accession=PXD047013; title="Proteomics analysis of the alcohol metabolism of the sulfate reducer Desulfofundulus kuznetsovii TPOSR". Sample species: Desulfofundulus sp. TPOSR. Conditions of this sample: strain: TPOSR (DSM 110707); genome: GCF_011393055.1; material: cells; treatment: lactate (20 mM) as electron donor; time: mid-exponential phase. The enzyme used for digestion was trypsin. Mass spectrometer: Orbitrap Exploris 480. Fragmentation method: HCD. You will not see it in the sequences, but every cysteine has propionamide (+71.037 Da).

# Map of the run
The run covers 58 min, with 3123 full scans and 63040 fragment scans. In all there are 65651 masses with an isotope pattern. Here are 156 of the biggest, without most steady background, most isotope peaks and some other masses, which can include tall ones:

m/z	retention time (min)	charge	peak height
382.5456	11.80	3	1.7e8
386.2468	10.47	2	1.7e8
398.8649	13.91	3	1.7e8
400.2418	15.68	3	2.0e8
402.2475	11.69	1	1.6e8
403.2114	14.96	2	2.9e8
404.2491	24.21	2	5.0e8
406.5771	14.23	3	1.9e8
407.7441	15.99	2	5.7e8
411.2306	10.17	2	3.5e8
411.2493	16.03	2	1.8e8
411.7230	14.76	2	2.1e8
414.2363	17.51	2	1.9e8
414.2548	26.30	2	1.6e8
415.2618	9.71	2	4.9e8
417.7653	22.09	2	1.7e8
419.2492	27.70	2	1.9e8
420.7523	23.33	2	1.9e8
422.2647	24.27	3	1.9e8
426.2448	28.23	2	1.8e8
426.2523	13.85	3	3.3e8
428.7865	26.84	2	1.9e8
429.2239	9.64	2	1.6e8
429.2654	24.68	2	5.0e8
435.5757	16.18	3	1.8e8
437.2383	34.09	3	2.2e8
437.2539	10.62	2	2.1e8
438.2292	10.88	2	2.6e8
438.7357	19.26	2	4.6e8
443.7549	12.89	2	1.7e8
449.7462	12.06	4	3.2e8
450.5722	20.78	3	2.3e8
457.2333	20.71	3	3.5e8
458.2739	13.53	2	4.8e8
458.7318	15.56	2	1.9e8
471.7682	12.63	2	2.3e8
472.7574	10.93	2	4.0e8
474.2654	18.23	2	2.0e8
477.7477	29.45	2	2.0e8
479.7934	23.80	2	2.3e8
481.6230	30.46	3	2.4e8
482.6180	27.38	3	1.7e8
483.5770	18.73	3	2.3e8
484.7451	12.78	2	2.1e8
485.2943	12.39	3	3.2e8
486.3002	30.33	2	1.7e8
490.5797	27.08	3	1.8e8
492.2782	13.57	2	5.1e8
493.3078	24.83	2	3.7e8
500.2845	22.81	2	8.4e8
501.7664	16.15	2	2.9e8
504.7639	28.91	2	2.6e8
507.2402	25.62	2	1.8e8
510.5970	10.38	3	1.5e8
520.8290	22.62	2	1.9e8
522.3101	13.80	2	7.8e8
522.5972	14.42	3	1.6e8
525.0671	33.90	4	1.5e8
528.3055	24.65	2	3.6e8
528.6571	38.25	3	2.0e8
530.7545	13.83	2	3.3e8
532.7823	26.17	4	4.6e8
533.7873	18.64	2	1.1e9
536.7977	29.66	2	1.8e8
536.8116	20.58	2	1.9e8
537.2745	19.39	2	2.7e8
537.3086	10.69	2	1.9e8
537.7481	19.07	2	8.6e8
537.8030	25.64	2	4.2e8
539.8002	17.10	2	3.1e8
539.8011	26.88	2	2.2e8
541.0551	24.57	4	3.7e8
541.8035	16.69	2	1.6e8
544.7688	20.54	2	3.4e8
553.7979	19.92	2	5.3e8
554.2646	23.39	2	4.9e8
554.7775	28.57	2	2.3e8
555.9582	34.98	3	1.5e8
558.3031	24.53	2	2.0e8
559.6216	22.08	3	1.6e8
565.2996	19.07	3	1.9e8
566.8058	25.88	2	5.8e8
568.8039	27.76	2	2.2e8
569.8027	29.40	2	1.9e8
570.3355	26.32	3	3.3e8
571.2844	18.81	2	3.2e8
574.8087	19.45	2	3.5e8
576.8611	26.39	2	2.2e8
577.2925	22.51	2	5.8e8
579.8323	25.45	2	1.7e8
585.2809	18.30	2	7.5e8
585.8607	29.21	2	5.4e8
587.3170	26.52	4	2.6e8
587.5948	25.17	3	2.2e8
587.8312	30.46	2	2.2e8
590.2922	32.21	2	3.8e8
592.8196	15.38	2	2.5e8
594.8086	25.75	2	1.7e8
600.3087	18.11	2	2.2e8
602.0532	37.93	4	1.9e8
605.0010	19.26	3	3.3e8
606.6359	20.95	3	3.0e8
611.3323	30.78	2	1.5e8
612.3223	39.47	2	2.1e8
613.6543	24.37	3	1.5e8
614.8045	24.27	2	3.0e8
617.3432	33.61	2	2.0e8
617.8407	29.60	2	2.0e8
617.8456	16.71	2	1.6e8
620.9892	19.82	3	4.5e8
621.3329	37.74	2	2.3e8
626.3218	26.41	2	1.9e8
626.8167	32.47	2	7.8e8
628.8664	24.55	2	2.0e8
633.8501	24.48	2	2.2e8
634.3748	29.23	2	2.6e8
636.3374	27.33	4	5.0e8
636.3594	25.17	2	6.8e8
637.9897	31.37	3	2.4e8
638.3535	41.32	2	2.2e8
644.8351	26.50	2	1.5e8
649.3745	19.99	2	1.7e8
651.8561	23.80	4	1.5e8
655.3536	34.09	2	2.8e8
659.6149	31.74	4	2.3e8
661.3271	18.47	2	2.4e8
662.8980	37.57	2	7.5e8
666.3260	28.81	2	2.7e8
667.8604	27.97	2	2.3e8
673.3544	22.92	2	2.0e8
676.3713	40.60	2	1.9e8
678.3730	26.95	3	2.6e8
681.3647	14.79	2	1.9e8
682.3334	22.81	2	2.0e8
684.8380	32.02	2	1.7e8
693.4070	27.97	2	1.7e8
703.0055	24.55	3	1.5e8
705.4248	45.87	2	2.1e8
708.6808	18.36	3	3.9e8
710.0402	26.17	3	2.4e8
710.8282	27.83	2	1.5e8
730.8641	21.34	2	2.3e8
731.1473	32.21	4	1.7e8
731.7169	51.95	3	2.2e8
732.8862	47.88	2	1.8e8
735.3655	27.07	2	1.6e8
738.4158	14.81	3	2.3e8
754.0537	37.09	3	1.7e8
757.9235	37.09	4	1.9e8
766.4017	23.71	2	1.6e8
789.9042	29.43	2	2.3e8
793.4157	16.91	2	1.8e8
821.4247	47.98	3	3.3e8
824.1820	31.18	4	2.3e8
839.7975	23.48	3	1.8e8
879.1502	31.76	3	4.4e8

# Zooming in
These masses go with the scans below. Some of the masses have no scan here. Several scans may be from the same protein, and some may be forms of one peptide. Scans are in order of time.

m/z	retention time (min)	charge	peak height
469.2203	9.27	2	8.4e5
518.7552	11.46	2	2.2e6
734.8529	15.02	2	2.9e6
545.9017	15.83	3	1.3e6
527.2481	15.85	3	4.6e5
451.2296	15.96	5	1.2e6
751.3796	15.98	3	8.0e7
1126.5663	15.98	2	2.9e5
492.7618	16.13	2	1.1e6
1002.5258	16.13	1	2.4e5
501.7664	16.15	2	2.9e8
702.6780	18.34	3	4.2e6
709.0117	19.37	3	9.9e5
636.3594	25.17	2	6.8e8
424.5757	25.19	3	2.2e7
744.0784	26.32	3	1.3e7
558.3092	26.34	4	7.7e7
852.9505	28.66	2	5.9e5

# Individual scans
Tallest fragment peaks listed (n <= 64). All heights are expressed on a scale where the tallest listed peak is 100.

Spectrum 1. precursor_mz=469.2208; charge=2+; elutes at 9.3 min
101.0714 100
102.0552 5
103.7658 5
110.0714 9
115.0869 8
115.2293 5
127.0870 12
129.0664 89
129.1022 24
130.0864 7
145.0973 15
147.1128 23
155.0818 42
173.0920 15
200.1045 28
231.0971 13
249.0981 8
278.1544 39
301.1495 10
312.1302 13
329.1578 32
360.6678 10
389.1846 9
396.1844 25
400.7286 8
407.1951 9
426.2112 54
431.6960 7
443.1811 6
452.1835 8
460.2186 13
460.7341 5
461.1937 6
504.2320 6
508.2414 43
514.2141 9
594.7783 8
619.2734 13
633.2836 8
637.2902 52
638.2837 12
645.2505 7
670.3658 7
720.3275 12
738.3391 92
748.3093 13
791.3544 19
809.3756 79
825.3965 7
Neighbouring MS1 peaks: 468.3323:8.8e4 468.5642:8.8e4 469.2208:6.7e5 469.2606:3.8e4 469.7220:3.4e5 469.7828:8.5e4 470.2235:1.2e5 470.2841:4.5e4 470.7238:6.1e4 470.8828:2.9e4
Candidate: GAATETEMK - 0.99
Source protein: Chaperonin GroEL (groEL, A0A1M6E6S5, Desulfofundulus thermosubterraneus)
Peak assignments: a2+ 101.07, y6+ 738.34, b2+ 129.07, y7+ 809.38, y5+ 637.29, y4+ 508.24, AT-H2O internal 155.08, y2+ 278.15, b3+ 200.10, y7-H2O++ 396.18, y1-H2O+ 129.10, y1+ 147.11, y7-H2O+ 791.35, AT internal 173.09, AT-CO internal 145.10, y5-H2O+ 619.27, precursor-H2O++ 460.22, TE internal 231.10, y6-H2O+ 720.33, y6-H2O++ 360.67, b4+ 301.15, y3-H2O+ 389.18, y3+ 407.20, y1-NH3+ 130.09, y8-H2O++ 431.70, Imm-E 102.06

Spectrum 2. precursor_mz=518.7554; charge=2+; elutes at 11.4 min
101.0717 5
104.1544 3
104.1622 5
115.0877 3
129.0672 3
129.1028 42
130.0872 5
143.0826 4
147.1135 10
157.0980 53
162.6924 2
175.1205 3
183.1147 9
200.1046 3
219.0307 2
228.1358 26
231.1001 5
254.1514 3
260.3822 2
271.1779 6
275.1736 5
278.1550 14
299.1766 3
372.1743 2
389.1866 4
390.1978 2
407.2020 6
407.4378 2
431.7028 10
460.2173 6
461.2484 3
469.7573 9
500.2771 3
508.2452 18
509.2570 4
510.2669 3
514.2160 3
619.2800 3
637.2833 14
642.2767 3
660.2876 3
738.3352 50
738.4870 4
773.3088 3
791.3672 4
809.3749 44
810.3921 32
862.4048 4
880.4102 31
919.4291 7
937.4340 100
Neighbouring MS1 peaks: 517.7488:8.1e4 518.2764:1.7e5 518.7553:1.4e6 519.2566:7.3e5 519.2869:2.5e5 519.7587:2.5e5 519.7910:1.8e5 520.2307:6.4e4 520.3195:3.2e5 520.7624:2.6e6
Relative to scan 1, this peptide measures about 99.07 Da heavier. The peaks in common include scan 1's y1+, y2+, y3+, y4+, y5+, y6+ and y7+. Moved by the same mass: that scan's b2+ to 228.14 (b3+ here), b3+ to 299.18 (b4+ here).
Candidate: VGAATETEMK - 0.99
Source protein: Chaperonin GroEL (groEL, A0A1M6E6S5, Desulfofundulus thermosubterraneus)
Peak assignments: y9+ 937.43, b2+ 157.10, y6+ 738.34, y7+ 809.37, a2+ 129.10, y8+ 880.41, b3+ 228.14, y4+ 508.25, y5+ 637.28, y2+ 278.16, y1+ 147.11, y8-H2O++ 431.70, y9-H2O+ 919.43, y3+ 407.20, y9-H2O++ 460.22, a4+ 271.18, y1-NH3+ 130.09, GA-CO internal 101.07, TE internal 231.10, y7-H2O+ 791.37, AA internal 143.08, y8-H2O+ 862.40, y3-H2O+ 389.19, GAA internal 200.10, GA internal 129.07, y5-H2O+ 619.28, b4+ 299.18, AA-CO internal 115.09

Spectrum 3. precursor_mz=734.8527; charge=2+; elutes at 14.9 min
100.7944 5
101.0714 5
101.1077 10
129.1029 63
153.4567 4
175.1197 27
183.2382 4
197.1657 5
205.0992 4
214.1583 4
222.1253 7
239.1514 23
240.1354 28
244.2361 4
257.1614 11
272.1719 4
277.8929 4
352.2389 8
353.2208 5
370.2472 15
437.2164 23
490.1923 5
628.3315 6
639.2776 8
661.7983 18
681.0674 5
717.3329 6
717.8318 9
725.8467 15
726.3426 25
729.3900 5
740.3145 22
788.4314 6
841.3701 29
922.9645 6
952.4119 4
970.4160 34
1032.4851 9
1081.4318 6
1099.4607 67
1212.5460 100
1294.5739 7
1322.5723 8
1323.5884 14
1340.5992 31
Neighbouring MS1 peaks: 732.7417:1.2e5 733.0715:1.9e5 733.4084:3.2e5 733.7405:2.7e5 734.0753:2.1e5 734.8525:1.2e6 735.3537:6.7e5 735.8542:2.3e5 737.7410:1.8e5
Candidate: KQIEETTSDFDR - 0.99
Source protein: Chaperonin GroEL (groEL, A0A1M6E6S5, Desulfofundulus thermosubterraneus)
Peak assignments: y10+ 1212.55, y9+ 1099.46, y8+ 970.42, y11+ 1340.60, y7+ 841.37, b2-NH3+ 240.14, y1+ 175.12, precursor-NH3++ 726.34, y3+ 437.22, b2-H2O+ 239.15, y6+ 740.31, y11-H2O++ 661.80, b3+ 370.25, precursor-H2O++ 725.85, y11-NH3+ 1323.59, b2+ 257.16, a1+ 101.11, b9+ 1032.49, b3-H2O+ 352.24, y5+ 639.28, b11+ 1294.57, b5+ 628.33, b6+ 729.39, Imm-Q 101.07, b3-NH3+ 353.22, y8-H2O+ 952.41

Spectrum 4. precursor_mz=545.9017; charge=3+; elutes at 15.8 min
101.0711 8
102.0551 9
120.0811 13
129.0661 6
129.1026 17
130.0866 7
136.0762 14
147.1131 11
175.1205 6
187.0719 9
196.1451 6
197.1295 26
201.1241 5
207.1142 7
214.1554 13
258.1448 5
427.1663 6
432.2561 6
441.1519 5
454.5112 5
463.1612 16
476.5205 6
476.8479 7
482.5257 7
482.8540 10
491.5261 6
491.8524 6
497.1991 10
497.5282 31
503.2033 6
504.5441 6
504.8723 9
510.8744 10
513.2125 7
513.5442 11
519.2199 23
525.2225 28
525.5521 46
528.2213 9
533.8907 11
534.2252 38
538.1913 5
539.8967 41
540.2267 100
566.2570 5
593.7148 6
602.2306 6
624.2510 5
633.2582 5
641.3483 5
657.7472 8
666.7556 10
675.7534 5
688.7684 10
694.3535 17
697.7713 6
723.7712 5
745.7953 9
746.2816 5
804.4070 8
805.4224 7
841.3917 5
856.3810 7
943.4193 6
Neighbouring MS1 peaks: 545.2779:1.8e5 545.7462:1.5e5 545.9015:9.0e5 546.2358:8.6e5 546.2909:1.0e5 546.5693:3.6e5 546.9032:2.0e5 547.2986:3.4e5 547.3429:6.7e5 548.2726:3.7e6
Candidate: QIEETTSDFDREK with a calcium ion in place of two protons (+37.947 Da); the site is not settled - 0.40 / something unlisted - 0.60
Source protein: Chaperonin GroEL (groEL, A0A1M6E6S5, Desulfofundulus thermosubterraneus), if the peptide is right
Peak assignments: precursor-NH3+++ 540.23, precursor-H2O+++ 539.90, y5+ 694.35, y1-H2O+ 129.10, Imm-F 120.08, a2+ 214.16, y1+ 147.11, y11-H2O++ 688.77, Imm-E 102.06, y12-NH3++ 745.80, a1+ 101.07, y1-NH3+ 130.09, y11++ 697.77, y3+ 432.26, y2-H2O+ 258.14, y10-H2O++ 624.25, y10++ 633.26

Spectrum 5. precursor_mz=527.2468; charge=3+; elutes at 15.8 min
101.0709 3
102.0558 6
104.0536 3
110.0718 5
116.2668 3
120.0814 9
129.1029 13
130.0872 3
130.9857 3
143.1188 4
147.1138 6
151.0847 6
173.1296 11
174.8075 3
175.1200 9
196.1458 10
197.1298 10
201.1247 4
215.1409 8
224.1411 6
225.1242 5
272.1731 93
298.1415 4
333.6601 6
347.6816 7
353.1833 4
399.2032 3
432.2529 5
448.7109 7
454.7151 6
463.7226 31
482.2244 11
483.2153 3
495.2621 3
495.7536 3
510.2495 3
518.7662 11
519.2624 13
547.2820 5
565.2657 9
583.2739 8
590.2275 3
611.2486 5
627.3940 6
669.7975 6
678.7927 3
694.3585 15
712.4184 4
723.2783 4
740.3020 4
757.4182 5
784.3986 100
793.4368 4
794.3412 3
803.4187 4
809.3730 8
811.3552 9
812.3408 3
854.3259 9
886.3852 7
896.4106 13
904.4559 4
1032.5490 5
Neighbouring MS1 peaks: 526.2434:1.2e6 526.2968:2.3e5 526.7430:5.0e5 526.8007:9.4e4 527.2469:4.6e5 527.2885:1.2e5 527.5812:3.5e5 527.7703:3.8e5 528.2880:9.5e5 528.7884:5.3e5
Candidate: QIEET[Dehydrated]TSDFDREK - 0.50 / QIEETT[Dehydrated]SDFDREK - 0.20 / QIE[Dehydrated]ETTSDFDREK - 0.10 / QIEE[Dehydrated]TTSDFDREK - 0.05
Source protein: Chaperonin GroEL (groEL, A0A1M6E6S5, Desulfofundulus thermosubterraneus)
Peak assignments, assuming the first: y5+ 694.36, y7+ 896.41, y1-H2O+ 129.10, b4-H2O+ 482.22, b5-H2O+ 565.27, Imm-F 120.08, y6+ 809.37, b5+ 583.27, b8+ 886.39, y7++ 448.71, y5++ 347.68, b2-H2O+ 224.14, Imm-E 102.06, y1+ 147.11, y11++ 669.80, y4+ 547.28, b2-NH3+ 225.12, y3+ 432.25, b3-H2O+ 353.18, y1-NH3+ 130.09, b4-NH3+ 483.22, a1+ 101.07

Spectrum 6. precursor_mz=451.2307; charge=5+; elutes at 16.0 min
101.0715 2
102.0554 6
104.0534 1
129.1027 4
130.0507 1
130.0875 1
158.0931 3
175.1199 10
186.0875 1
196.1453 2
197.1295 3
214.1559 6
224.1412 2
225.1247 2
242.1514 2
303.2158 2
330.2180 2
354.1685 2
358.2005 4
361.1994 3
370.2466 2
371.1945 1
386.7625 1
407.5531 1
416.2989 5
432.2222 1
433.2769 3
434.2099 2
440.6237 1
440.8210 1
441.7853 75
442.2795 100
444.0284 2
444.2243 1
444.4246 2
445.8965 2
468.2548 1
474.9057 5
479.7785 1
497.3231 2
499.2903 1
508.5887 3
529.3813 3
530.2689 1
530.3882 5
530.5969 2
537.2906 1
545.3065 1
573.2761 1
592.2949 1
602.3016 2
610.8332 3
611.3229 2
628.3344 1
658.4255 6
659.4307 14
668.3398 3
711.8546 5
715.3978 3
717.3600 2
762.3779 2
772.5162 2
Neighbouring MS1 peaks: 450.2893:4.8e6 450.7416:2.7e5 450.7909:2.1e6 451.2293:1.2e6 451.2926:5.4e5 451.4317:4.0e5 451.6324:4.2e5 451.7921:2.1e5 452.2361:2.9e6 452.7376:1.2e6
Against scan 3, this peptide measures about 783.43 Da heavier. Recurring here: scan 3's b3+, b5+ and y1+.
Candidate: KQIEETTSDFDREKLQER - 0.90
Source protein: Chaperonin GroEL (groEL, A0A1M6E6S5, Desulfofundulus thermosubterraneus)
Peak assignments: y1+ 175.12, Imm-E 102.06, y11++ 711.85, y11+++ 474.91, y10++ 668.34, y1-NH3+ 158.09, y12+++ 508.59, y12++ 762.38, b3+ 370.25, Imm-Q 101.07, y10+++ 445.90, b4+ 499.29, y9+++ 407.55, y8++ 537.29, y7++ 479.78, y4+ 545.31, y3+ 432.22, b5+ 628.33

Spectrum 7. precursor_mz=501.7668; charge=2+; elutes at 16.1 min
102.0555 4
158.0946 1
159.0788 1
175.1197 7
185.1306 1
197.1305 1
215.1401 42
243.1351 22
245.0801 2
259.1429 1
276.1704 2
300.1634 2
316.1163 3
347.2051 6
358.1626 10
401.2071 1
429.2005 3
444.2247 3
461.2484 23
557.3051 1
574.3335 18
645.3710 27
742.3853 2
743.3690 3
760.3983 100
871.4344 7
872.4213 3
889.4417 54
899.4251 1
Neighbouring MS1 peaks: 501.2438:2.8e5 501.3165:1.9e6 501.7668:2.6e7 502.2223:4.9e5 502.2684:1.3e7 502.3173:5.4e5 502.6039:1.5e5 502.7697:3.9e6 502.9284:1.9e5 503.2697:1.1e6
Candidate: IEDALNATR - 0.99
Source protein: Chaperonin GroEL (groEL, A0A1M6E6S5, Desulfofundulus thermosubterraneus)
Peak assignments: y7+ 760.40, y8+ 889.44, a2+ 215.14, y6+ 645.37, y4+ 461.25, b2+ 243.14, y5+ 574.33, b3+ 358.16, y8-H2O+ 871.43, y1+ 175.12, y3+ 347.21, Imm-E 102.06, y8-NH3+ 872.42, y4-NH3+ 444.22, b4+ 429.20, y7-NH3+ 743.37, EDA internal 316.12, y2+ 276.17, y7-H2O+ 742.39, ED internal 245.08, y1-NH3+ 158.09, y5-NH3+ 557.31, a4+ 401.21, AL internal 185.13, y2-NH3+ 259.14

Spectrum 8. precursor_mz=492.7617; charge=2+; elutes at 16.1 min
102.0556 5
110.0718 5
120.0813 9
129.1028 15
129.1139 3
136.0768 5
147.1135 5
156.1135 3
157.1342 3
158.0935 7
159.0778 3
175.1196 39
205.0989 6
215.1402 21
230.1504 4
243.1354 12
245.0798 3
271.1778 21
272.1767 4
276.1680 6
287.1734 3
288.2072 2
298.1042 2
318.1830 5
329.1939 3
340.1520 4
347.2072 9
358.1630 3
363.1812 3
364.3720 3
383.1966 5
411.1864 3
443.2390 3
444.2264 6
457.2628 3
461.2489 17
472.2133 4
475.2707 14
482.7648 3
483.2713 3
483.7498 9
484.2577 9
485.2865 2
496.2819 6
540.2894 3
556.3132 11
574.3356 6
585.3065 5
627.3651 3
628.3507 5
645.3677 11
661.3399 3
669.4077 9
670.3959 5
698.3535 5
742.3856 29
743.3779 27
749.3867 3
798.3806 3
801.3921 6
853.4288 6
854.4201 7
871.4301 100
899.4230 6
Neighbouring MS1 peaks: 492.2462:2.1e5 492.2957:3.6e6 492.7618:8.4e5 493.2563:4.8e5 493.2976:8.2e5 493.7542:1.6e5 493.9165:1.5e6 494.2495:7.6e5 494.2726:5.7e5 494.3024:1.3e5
Relative to scan 7, the neutral mass is about 18.01 Da lighter. Shared peaks include scan 7's b2+, y1+, y2+, y3+, y4+, y5+ and y6+. Shifted by that mass: that scan's b3+ to 340.15, b4+ to 411.19, y7+ to 742.39, y8+ to 871.43.
Candidate: IED[Dehydrated]ALNATR - 0.90
Source protein: Chaperonin GroEL (groEL, A0A1M6E6S5, Desulfofundulus thermosubterraneus)
Peak assignments: y8+ 871.43, y1+ 175.12, y7+ 742.39, a2+ 215.14, y4+ 461.25, b2+ 243.14, y6+ 645.37, y3+ 347.21, y1-NH3+ 158.09, y2+ 276.17, y4-NH3+ 444.23, y5+ 574.34, Imm-E 102.06, a4+ 383.20, y6-NH3+ 628.35, b3+ 340.15, y7-NH3++ 363.18, y4-H2O+ 443.24, b4+ 411.19, Imm-R 129.11, y3-H2O+ 329.19, y6-H2O+ 627.37, ED[Dehydrated]A internal 298.10

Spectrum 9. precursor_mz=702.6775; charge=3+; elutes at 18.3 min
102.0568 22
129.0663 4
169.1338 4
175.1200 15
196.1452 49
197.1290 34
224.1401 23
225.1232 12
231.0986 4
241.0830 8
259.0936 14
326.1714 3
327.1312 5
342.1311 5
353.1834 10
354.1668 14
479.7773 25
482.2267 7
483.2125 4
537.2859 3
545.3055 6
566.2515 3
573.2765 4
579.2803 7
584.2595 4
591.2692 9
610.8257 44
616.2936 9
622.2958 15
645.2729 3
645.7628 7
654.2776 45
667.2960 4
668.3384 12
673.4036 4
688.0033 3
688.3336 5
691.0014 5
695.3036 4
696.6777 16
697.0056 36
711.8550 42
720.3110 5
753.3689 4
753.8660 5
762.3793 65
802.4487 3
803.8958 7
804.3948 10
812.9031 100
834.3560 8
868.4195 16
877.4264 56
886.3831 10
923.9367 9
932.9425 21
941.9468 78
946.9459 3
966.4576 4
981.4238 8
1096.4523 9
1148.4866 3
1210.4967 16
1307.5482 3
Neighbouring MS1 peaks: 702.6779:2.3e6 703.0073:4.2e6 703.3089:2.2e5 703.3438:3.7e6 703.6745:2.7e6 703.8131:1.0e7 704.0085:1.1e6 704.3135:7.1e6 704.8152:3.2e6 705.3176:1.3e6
Relative to scan 6, the neutral mass is about 146.11 Da lighter. Recurring here: that scan's y1+, y4+, y7++, y8++, y10++, y11++ and y12++.
Candidate: QIEET[Dehydrated]TSDFDREKLQER - 0.55 / QIEETT[Dehydrated]SDFDREKLQER - 0.20 / QIEE[Dehydrated]TTSDFDREKLQER - 0.15 / something unlisted - 0.10
Source protein: Chaperonin GroEL (groEL, A0A1M6E6S5, Desulfofundulus thermosubterraneus)
Peak assignments, assuming the first: y12++ 762.38, y9++ 610.83, y11++ 711.86, precursor-NH3+++ 697.01, y7++ 479.78, b2-H2O+ 224.14, Imm-E 102.06, y15++ 932.94, y14++ 868.42, precursor-H2O+++ 696.68, y15+++ 622.30, y1+ 175.12, b3-NH3+ 354.17, EE internal 259.09, b2-NH3+ 225.12, y10++ 668.34, b8+ 886.38, b3-H2O+ 353.18, y13++ isotope 804.39, y15-H2O++ 923.94, EE-H2O internal 241.08, y13++ 803.90, b4-H2O+ 482.23, y14+++ 579.28, y4+ 545.31, y12-NH3++ 753.87, EET[Dehydrated] internal 342.13, y12-H2O++ 753.37, b16++ 966.46, b4-NH3+ 483.21, b6-NH3+ 667.30, y5+ 673.40, EE-CO internal 231.10, b10+ 1148.49, y8++ 537.29, y6+ 802.45, b5-NH3+ 566.25

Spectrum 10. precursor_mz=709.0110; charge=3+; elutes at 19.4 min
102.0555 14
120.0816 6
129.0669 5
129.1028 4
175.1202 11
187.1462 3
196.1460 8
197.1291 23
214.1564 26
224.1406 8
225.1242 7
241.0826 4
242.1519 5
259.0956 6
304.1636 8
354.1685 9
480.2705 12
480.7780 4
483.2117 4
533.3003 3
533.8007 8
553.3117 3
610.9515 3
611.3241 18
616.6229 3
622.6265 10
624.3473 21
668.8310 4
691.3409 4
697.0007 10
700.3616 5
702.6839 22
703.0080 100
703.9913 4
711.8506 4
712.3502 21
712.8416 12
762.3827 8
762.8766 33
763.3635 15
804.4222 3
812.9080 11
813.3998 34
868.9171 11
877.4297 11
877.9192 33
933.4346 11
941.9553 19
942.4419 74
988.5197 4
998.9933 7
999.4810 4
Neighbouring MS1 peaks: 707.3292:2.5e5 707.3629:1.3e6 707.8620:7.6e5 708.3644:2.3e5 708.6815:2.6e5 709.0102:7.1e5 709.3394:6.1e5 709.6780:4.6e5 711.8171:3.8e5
Candidate: QIEETTSDFDREKLQ[Deamidated]ER - 0.95
Source protein: Chaperonin GroEL (groEL, A0A1M6E6S5, Desulfofundulus thermosubterraneus)
Peak assignments: precursor-H2O+++ 703.01, y15++ 942.44, y13++ 813.40, y12++ 762.88, y14++ 877.92, a2+ 214.16, y11++ 712.35, y9++ 611.32, Imm-E 102.06, y7++ 480.27, y1+ 175.12, y14-H2O++ 868.92, y15-H2O++ 933.43, b3-NH3+ 354.17, y2+ 304.16, b2-H2O+ 224.14, y16++ 998.99, b2-NH3+ 225.12, EE internal 259.10, Imm-F 120.08, b2+ 242.15, EE-H2O internal 241.08, y10++ 668.83, b4-NH3+ 483.21

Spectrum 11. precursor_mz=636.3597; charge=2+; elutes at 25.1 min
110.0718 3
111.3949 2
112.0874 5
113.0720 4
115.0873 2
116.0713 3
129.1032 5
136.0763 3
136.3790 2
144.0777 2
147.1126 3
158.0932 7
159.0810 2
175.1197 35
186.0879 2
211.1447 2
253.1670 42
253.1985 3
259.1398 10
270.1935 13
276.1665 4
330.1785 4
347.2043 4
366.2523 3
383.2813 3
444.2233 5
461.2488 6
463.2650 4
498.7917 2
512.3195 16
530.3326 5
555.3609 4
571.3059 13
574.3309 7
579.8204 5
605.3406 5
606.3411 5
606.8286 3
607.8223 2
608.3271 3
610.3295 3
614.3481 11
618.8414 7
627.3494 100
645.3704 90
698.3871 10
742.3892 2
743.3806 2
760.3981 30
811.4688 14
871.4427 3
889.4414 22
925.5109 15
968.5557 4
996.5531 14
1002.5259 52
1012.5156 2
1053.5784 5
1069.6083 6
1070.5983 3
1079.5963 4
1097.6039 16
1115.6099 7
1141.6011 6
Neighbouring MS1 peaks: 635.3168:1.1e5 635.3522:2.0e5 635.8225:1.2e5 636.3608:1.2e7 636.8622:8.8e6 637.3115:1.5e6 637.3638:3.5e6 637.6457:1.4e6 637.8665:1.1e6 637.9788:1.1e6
Relative to scan 7, this peptide measures about 269.19 Da heavier. Shared peaks include that scan's y1+, y2+, y3+, y4+, y5+, y6+, y7+ and y8+. Shifted by that mass: that scan's b2+ to 512.32 (b4+ here), b3+ to 627.35 (b5+ here), b4+ to 698.39 (b6+ here).
Candidate: LRIEDALNATR - 0.99
Source protein: Chaperonin GroEL (groEL, A0A1M6E6S5, Desulfofundulus thermosubterraneus)
Peak assignments: b5+ 627.35, y6+ 645.37, y9+ 1002.53, b2-NH3+ 253.17, y1+ 175.12, y7+ 760.40, y8+ 889.44, b10+ 1097.60, b4+ 512.32, b8+ 925.51, b9+ 996.55, b7+ 811.47, b2+ 270.19, y10-NH3++ 571.31, b6+ 698.39, y2-NH3+ 259.14, y1-NH3+ 158.09, y5+ 574.33, y4+ 461.25, a10+ 1069.61, y10-NH3+ 1141.60, y4-NH3+ 444.22, Imm-R-NH3 112.09, y10++ 579.82, y3-NH3+ 330.18, b10-H2O+ 1079.60, y3+ 347.20, y2+ 276.17, a9+ 968.56, b8++ 463.27, b5-NH3+ 610.33, b3+ 383.28, b3-NH3+ 366.25, y7-H2O+ 742.39, y7-NH3+ 743.38, NA internal 186.09

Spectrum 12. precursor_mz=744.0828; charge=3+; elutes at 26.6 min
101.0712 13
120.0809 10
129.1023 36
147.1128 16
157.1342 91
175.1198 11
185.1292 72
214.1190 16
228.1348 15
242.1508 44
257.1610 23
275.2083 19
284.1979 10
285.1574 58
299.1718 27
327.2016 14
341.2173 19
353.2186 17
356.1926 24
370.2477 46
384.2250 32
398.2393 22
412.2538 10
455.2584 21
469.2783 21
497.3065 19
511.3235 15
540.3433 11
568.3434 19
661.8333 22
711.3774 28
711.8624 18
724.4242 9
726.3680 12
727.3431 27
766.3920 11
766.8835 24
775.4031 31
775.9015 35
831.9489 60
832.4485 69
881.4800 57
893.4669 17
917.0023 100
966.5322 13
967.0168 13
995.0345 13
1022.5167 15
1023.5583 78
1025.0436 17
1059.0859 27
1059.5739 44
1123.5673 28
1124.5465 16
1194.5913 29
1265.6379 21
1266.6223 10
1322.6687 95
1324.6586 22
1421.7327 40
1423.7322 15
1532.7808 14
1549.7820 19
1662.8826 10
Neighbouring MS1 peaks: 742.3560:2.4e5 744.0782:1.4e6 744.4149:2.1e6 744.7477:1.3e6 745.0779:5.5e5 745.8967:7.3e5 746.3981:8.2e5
Candidate: LAGGVAVIQVGAATETEMKEKK - 0.99
Source protein: Chaperonin GroEL (groEL, A0A1M6E6S5, Desulfofundulus thermosubterraneus)
Peak assignments: y17++ 917.00, y12+ 1322.67, a2+ 157.13, y20++ 1023.56, b2+ 185.13, y15++ isotope 832.45, y15++ 831.95, QVG internal 285.16, y16++ 881.48, a5+ 370.25, b3+ 242.15, y13+ 1421.73, y1-H2O+ 129.10, y14++ isotope 775.90, y14++ 775.40, y10+ 1194.59, y13++ 711.38, y9+ 1123.57, b4+ 299.17, y21++ 1059.09, QVGA internal 356.19, y14-NH3++ 766.88, b5+ 398.24, y12++ 661.83, b6+ 469.28, y11+ 1265.64, VIQ internal 341.22, b7+ 568.34, y14+ 1549.78, y2+ 275.21, y7+ 893.47, y1+ 147.11, GGV internal 214.12, QV internal 228.13, y8+ 1022.52, GVAV internal 327.20, y14-NH3+ 1532.78, y19++ 995.03, Imm-Q 101.07, y18++ 966.53, y14-H2O++ 766.39, AVIQ internal 412.25, AVI internal 284.20, y15+ 1662.88

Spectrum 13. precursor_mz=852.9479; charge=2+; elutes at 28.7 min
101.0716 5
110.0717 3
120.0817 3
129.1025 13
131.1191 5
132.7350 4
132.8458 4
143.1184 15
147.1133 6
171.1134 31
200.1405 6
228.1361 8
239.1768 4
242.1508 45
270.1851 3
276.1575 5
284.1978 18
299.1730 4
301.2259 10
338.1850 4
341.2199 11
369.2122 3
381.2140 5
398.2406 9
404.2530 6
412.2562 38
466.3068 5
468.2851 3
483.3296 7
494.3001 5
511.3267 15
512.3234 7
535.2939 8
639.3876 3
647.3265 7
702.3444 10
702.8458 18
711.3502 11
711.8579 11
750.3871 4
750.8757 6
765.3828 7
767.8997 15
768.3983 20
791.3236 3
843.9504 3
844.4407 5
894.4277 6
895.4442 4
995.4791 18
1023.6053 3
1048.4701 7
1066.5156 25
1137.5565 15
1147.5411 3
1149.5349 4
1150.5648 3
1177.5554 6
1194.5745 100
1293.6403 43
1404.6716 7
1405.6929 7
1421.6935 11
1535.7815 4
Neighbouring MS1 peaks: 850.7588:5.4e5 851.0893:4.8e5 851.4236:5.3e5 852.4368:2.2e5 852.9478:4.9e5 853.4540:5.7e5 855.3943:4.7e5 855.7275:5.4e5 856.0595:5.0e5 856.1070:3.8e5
Candidate: AVIQVGAATETEMKEK - 0.99
Source protein: Chaperonin GroEL (groEL, A0A1M6E6S5, Desulfofundulus thermosubterraneus)
Peak assignments: y11+ 1194.57, IQ internal 242.15, y12+ 1293.64, b4+ 412.26, b2+ 171.11, y9+ 1066.52, y14++ isotope 768.40, y8+ 995.48, y13-NH3++ 702.85, b3+ 284.20, b5+ 511.33, a2+ 143.12, y14++ 767.90, y10+ 1137.56, y1-H2O+ 129.10, y13+ 1421.69, y13++ isotope 711.86, y13++ 711.35, VIQ internal 341.22, y13-H2O++ 702.34, IQVG internal 398.24, y4+ 535.29, QV internal 228.14, y13-NH3+ 1404.67, y12++ 647.33, a5+ 483.33, y6+ 765.38, y1+ 147.11, y11-NH3+ 1177.56, y7+ 894.43, y3+ 404.25, QV-CO internal 200.14, precursor-NH3++ 844.44, Imm-Q 101.07, b5-NH3+ 494.30, y2+ 276.16, VGAA internal 299.17, b7+ 639.39, precursor-H2O++ 843.95

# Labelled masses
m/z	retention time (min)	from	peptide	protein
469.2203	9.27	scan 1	GAATETEMK	groEL
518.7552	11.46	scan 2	VGAATETEMK	groEL
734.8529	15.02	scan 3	KQIEETTSDFDR	groEL
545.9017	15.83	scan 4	QIEETTSDFDREK with a calcium ion in place of two protons (+37.947 Da); the site is not settled (only a guess)	groEL, if the peptide is right
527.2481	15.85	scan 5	QIEET[Dehydrated]TSDFDREK (site uncertain)	groEL
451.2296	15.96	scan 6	KQIEETTSDFDREKLQER	groEL
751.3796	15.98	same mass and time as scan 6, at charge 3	KQIEETTSDFDREKLQER	groEL
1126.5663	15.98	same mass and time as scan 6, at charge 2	KQIEETTSDFDREKLQER	groEL
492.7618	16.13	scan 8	IED[Dehydrated]ALNATR	groEL
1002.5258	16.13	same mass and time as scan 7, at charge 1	IEDALNATR	groEL
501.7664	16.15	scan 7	IEDALNATR	groEL
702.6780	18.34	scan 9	QIEET[Dehydrated]TSDFDREKLQER (site uncertain)	groEL
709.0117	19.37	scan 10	QIEETTSDFDREKLQ[Deamidated]ER	groEL
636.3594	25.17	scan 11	LRIEDALNATR	groEL
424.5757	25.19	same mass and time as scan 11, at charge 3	LRIEDALNATR	groEL
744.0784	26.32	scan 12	LAGGVAVIQVGAATETEMKEKK	groEL
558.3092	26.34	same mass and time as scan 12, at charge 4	LAGGVAVIQVGAATETEMKEKK	groEL
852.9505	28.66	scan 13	AVIQVGAATETEMKEK	groEL

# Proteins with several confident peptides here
- Scans 1, 2, 3, 5, 6, 7, 8, 9, 10, 11, 12 and 13: 10 peptides of Chaperonin GroEL (groEL, A0A1M6E6S5, Desulfofundulus thermosubterraneus). These scans cover residues 350-367 and 371-403 of its 539 residues. Scan 4 may belong here too.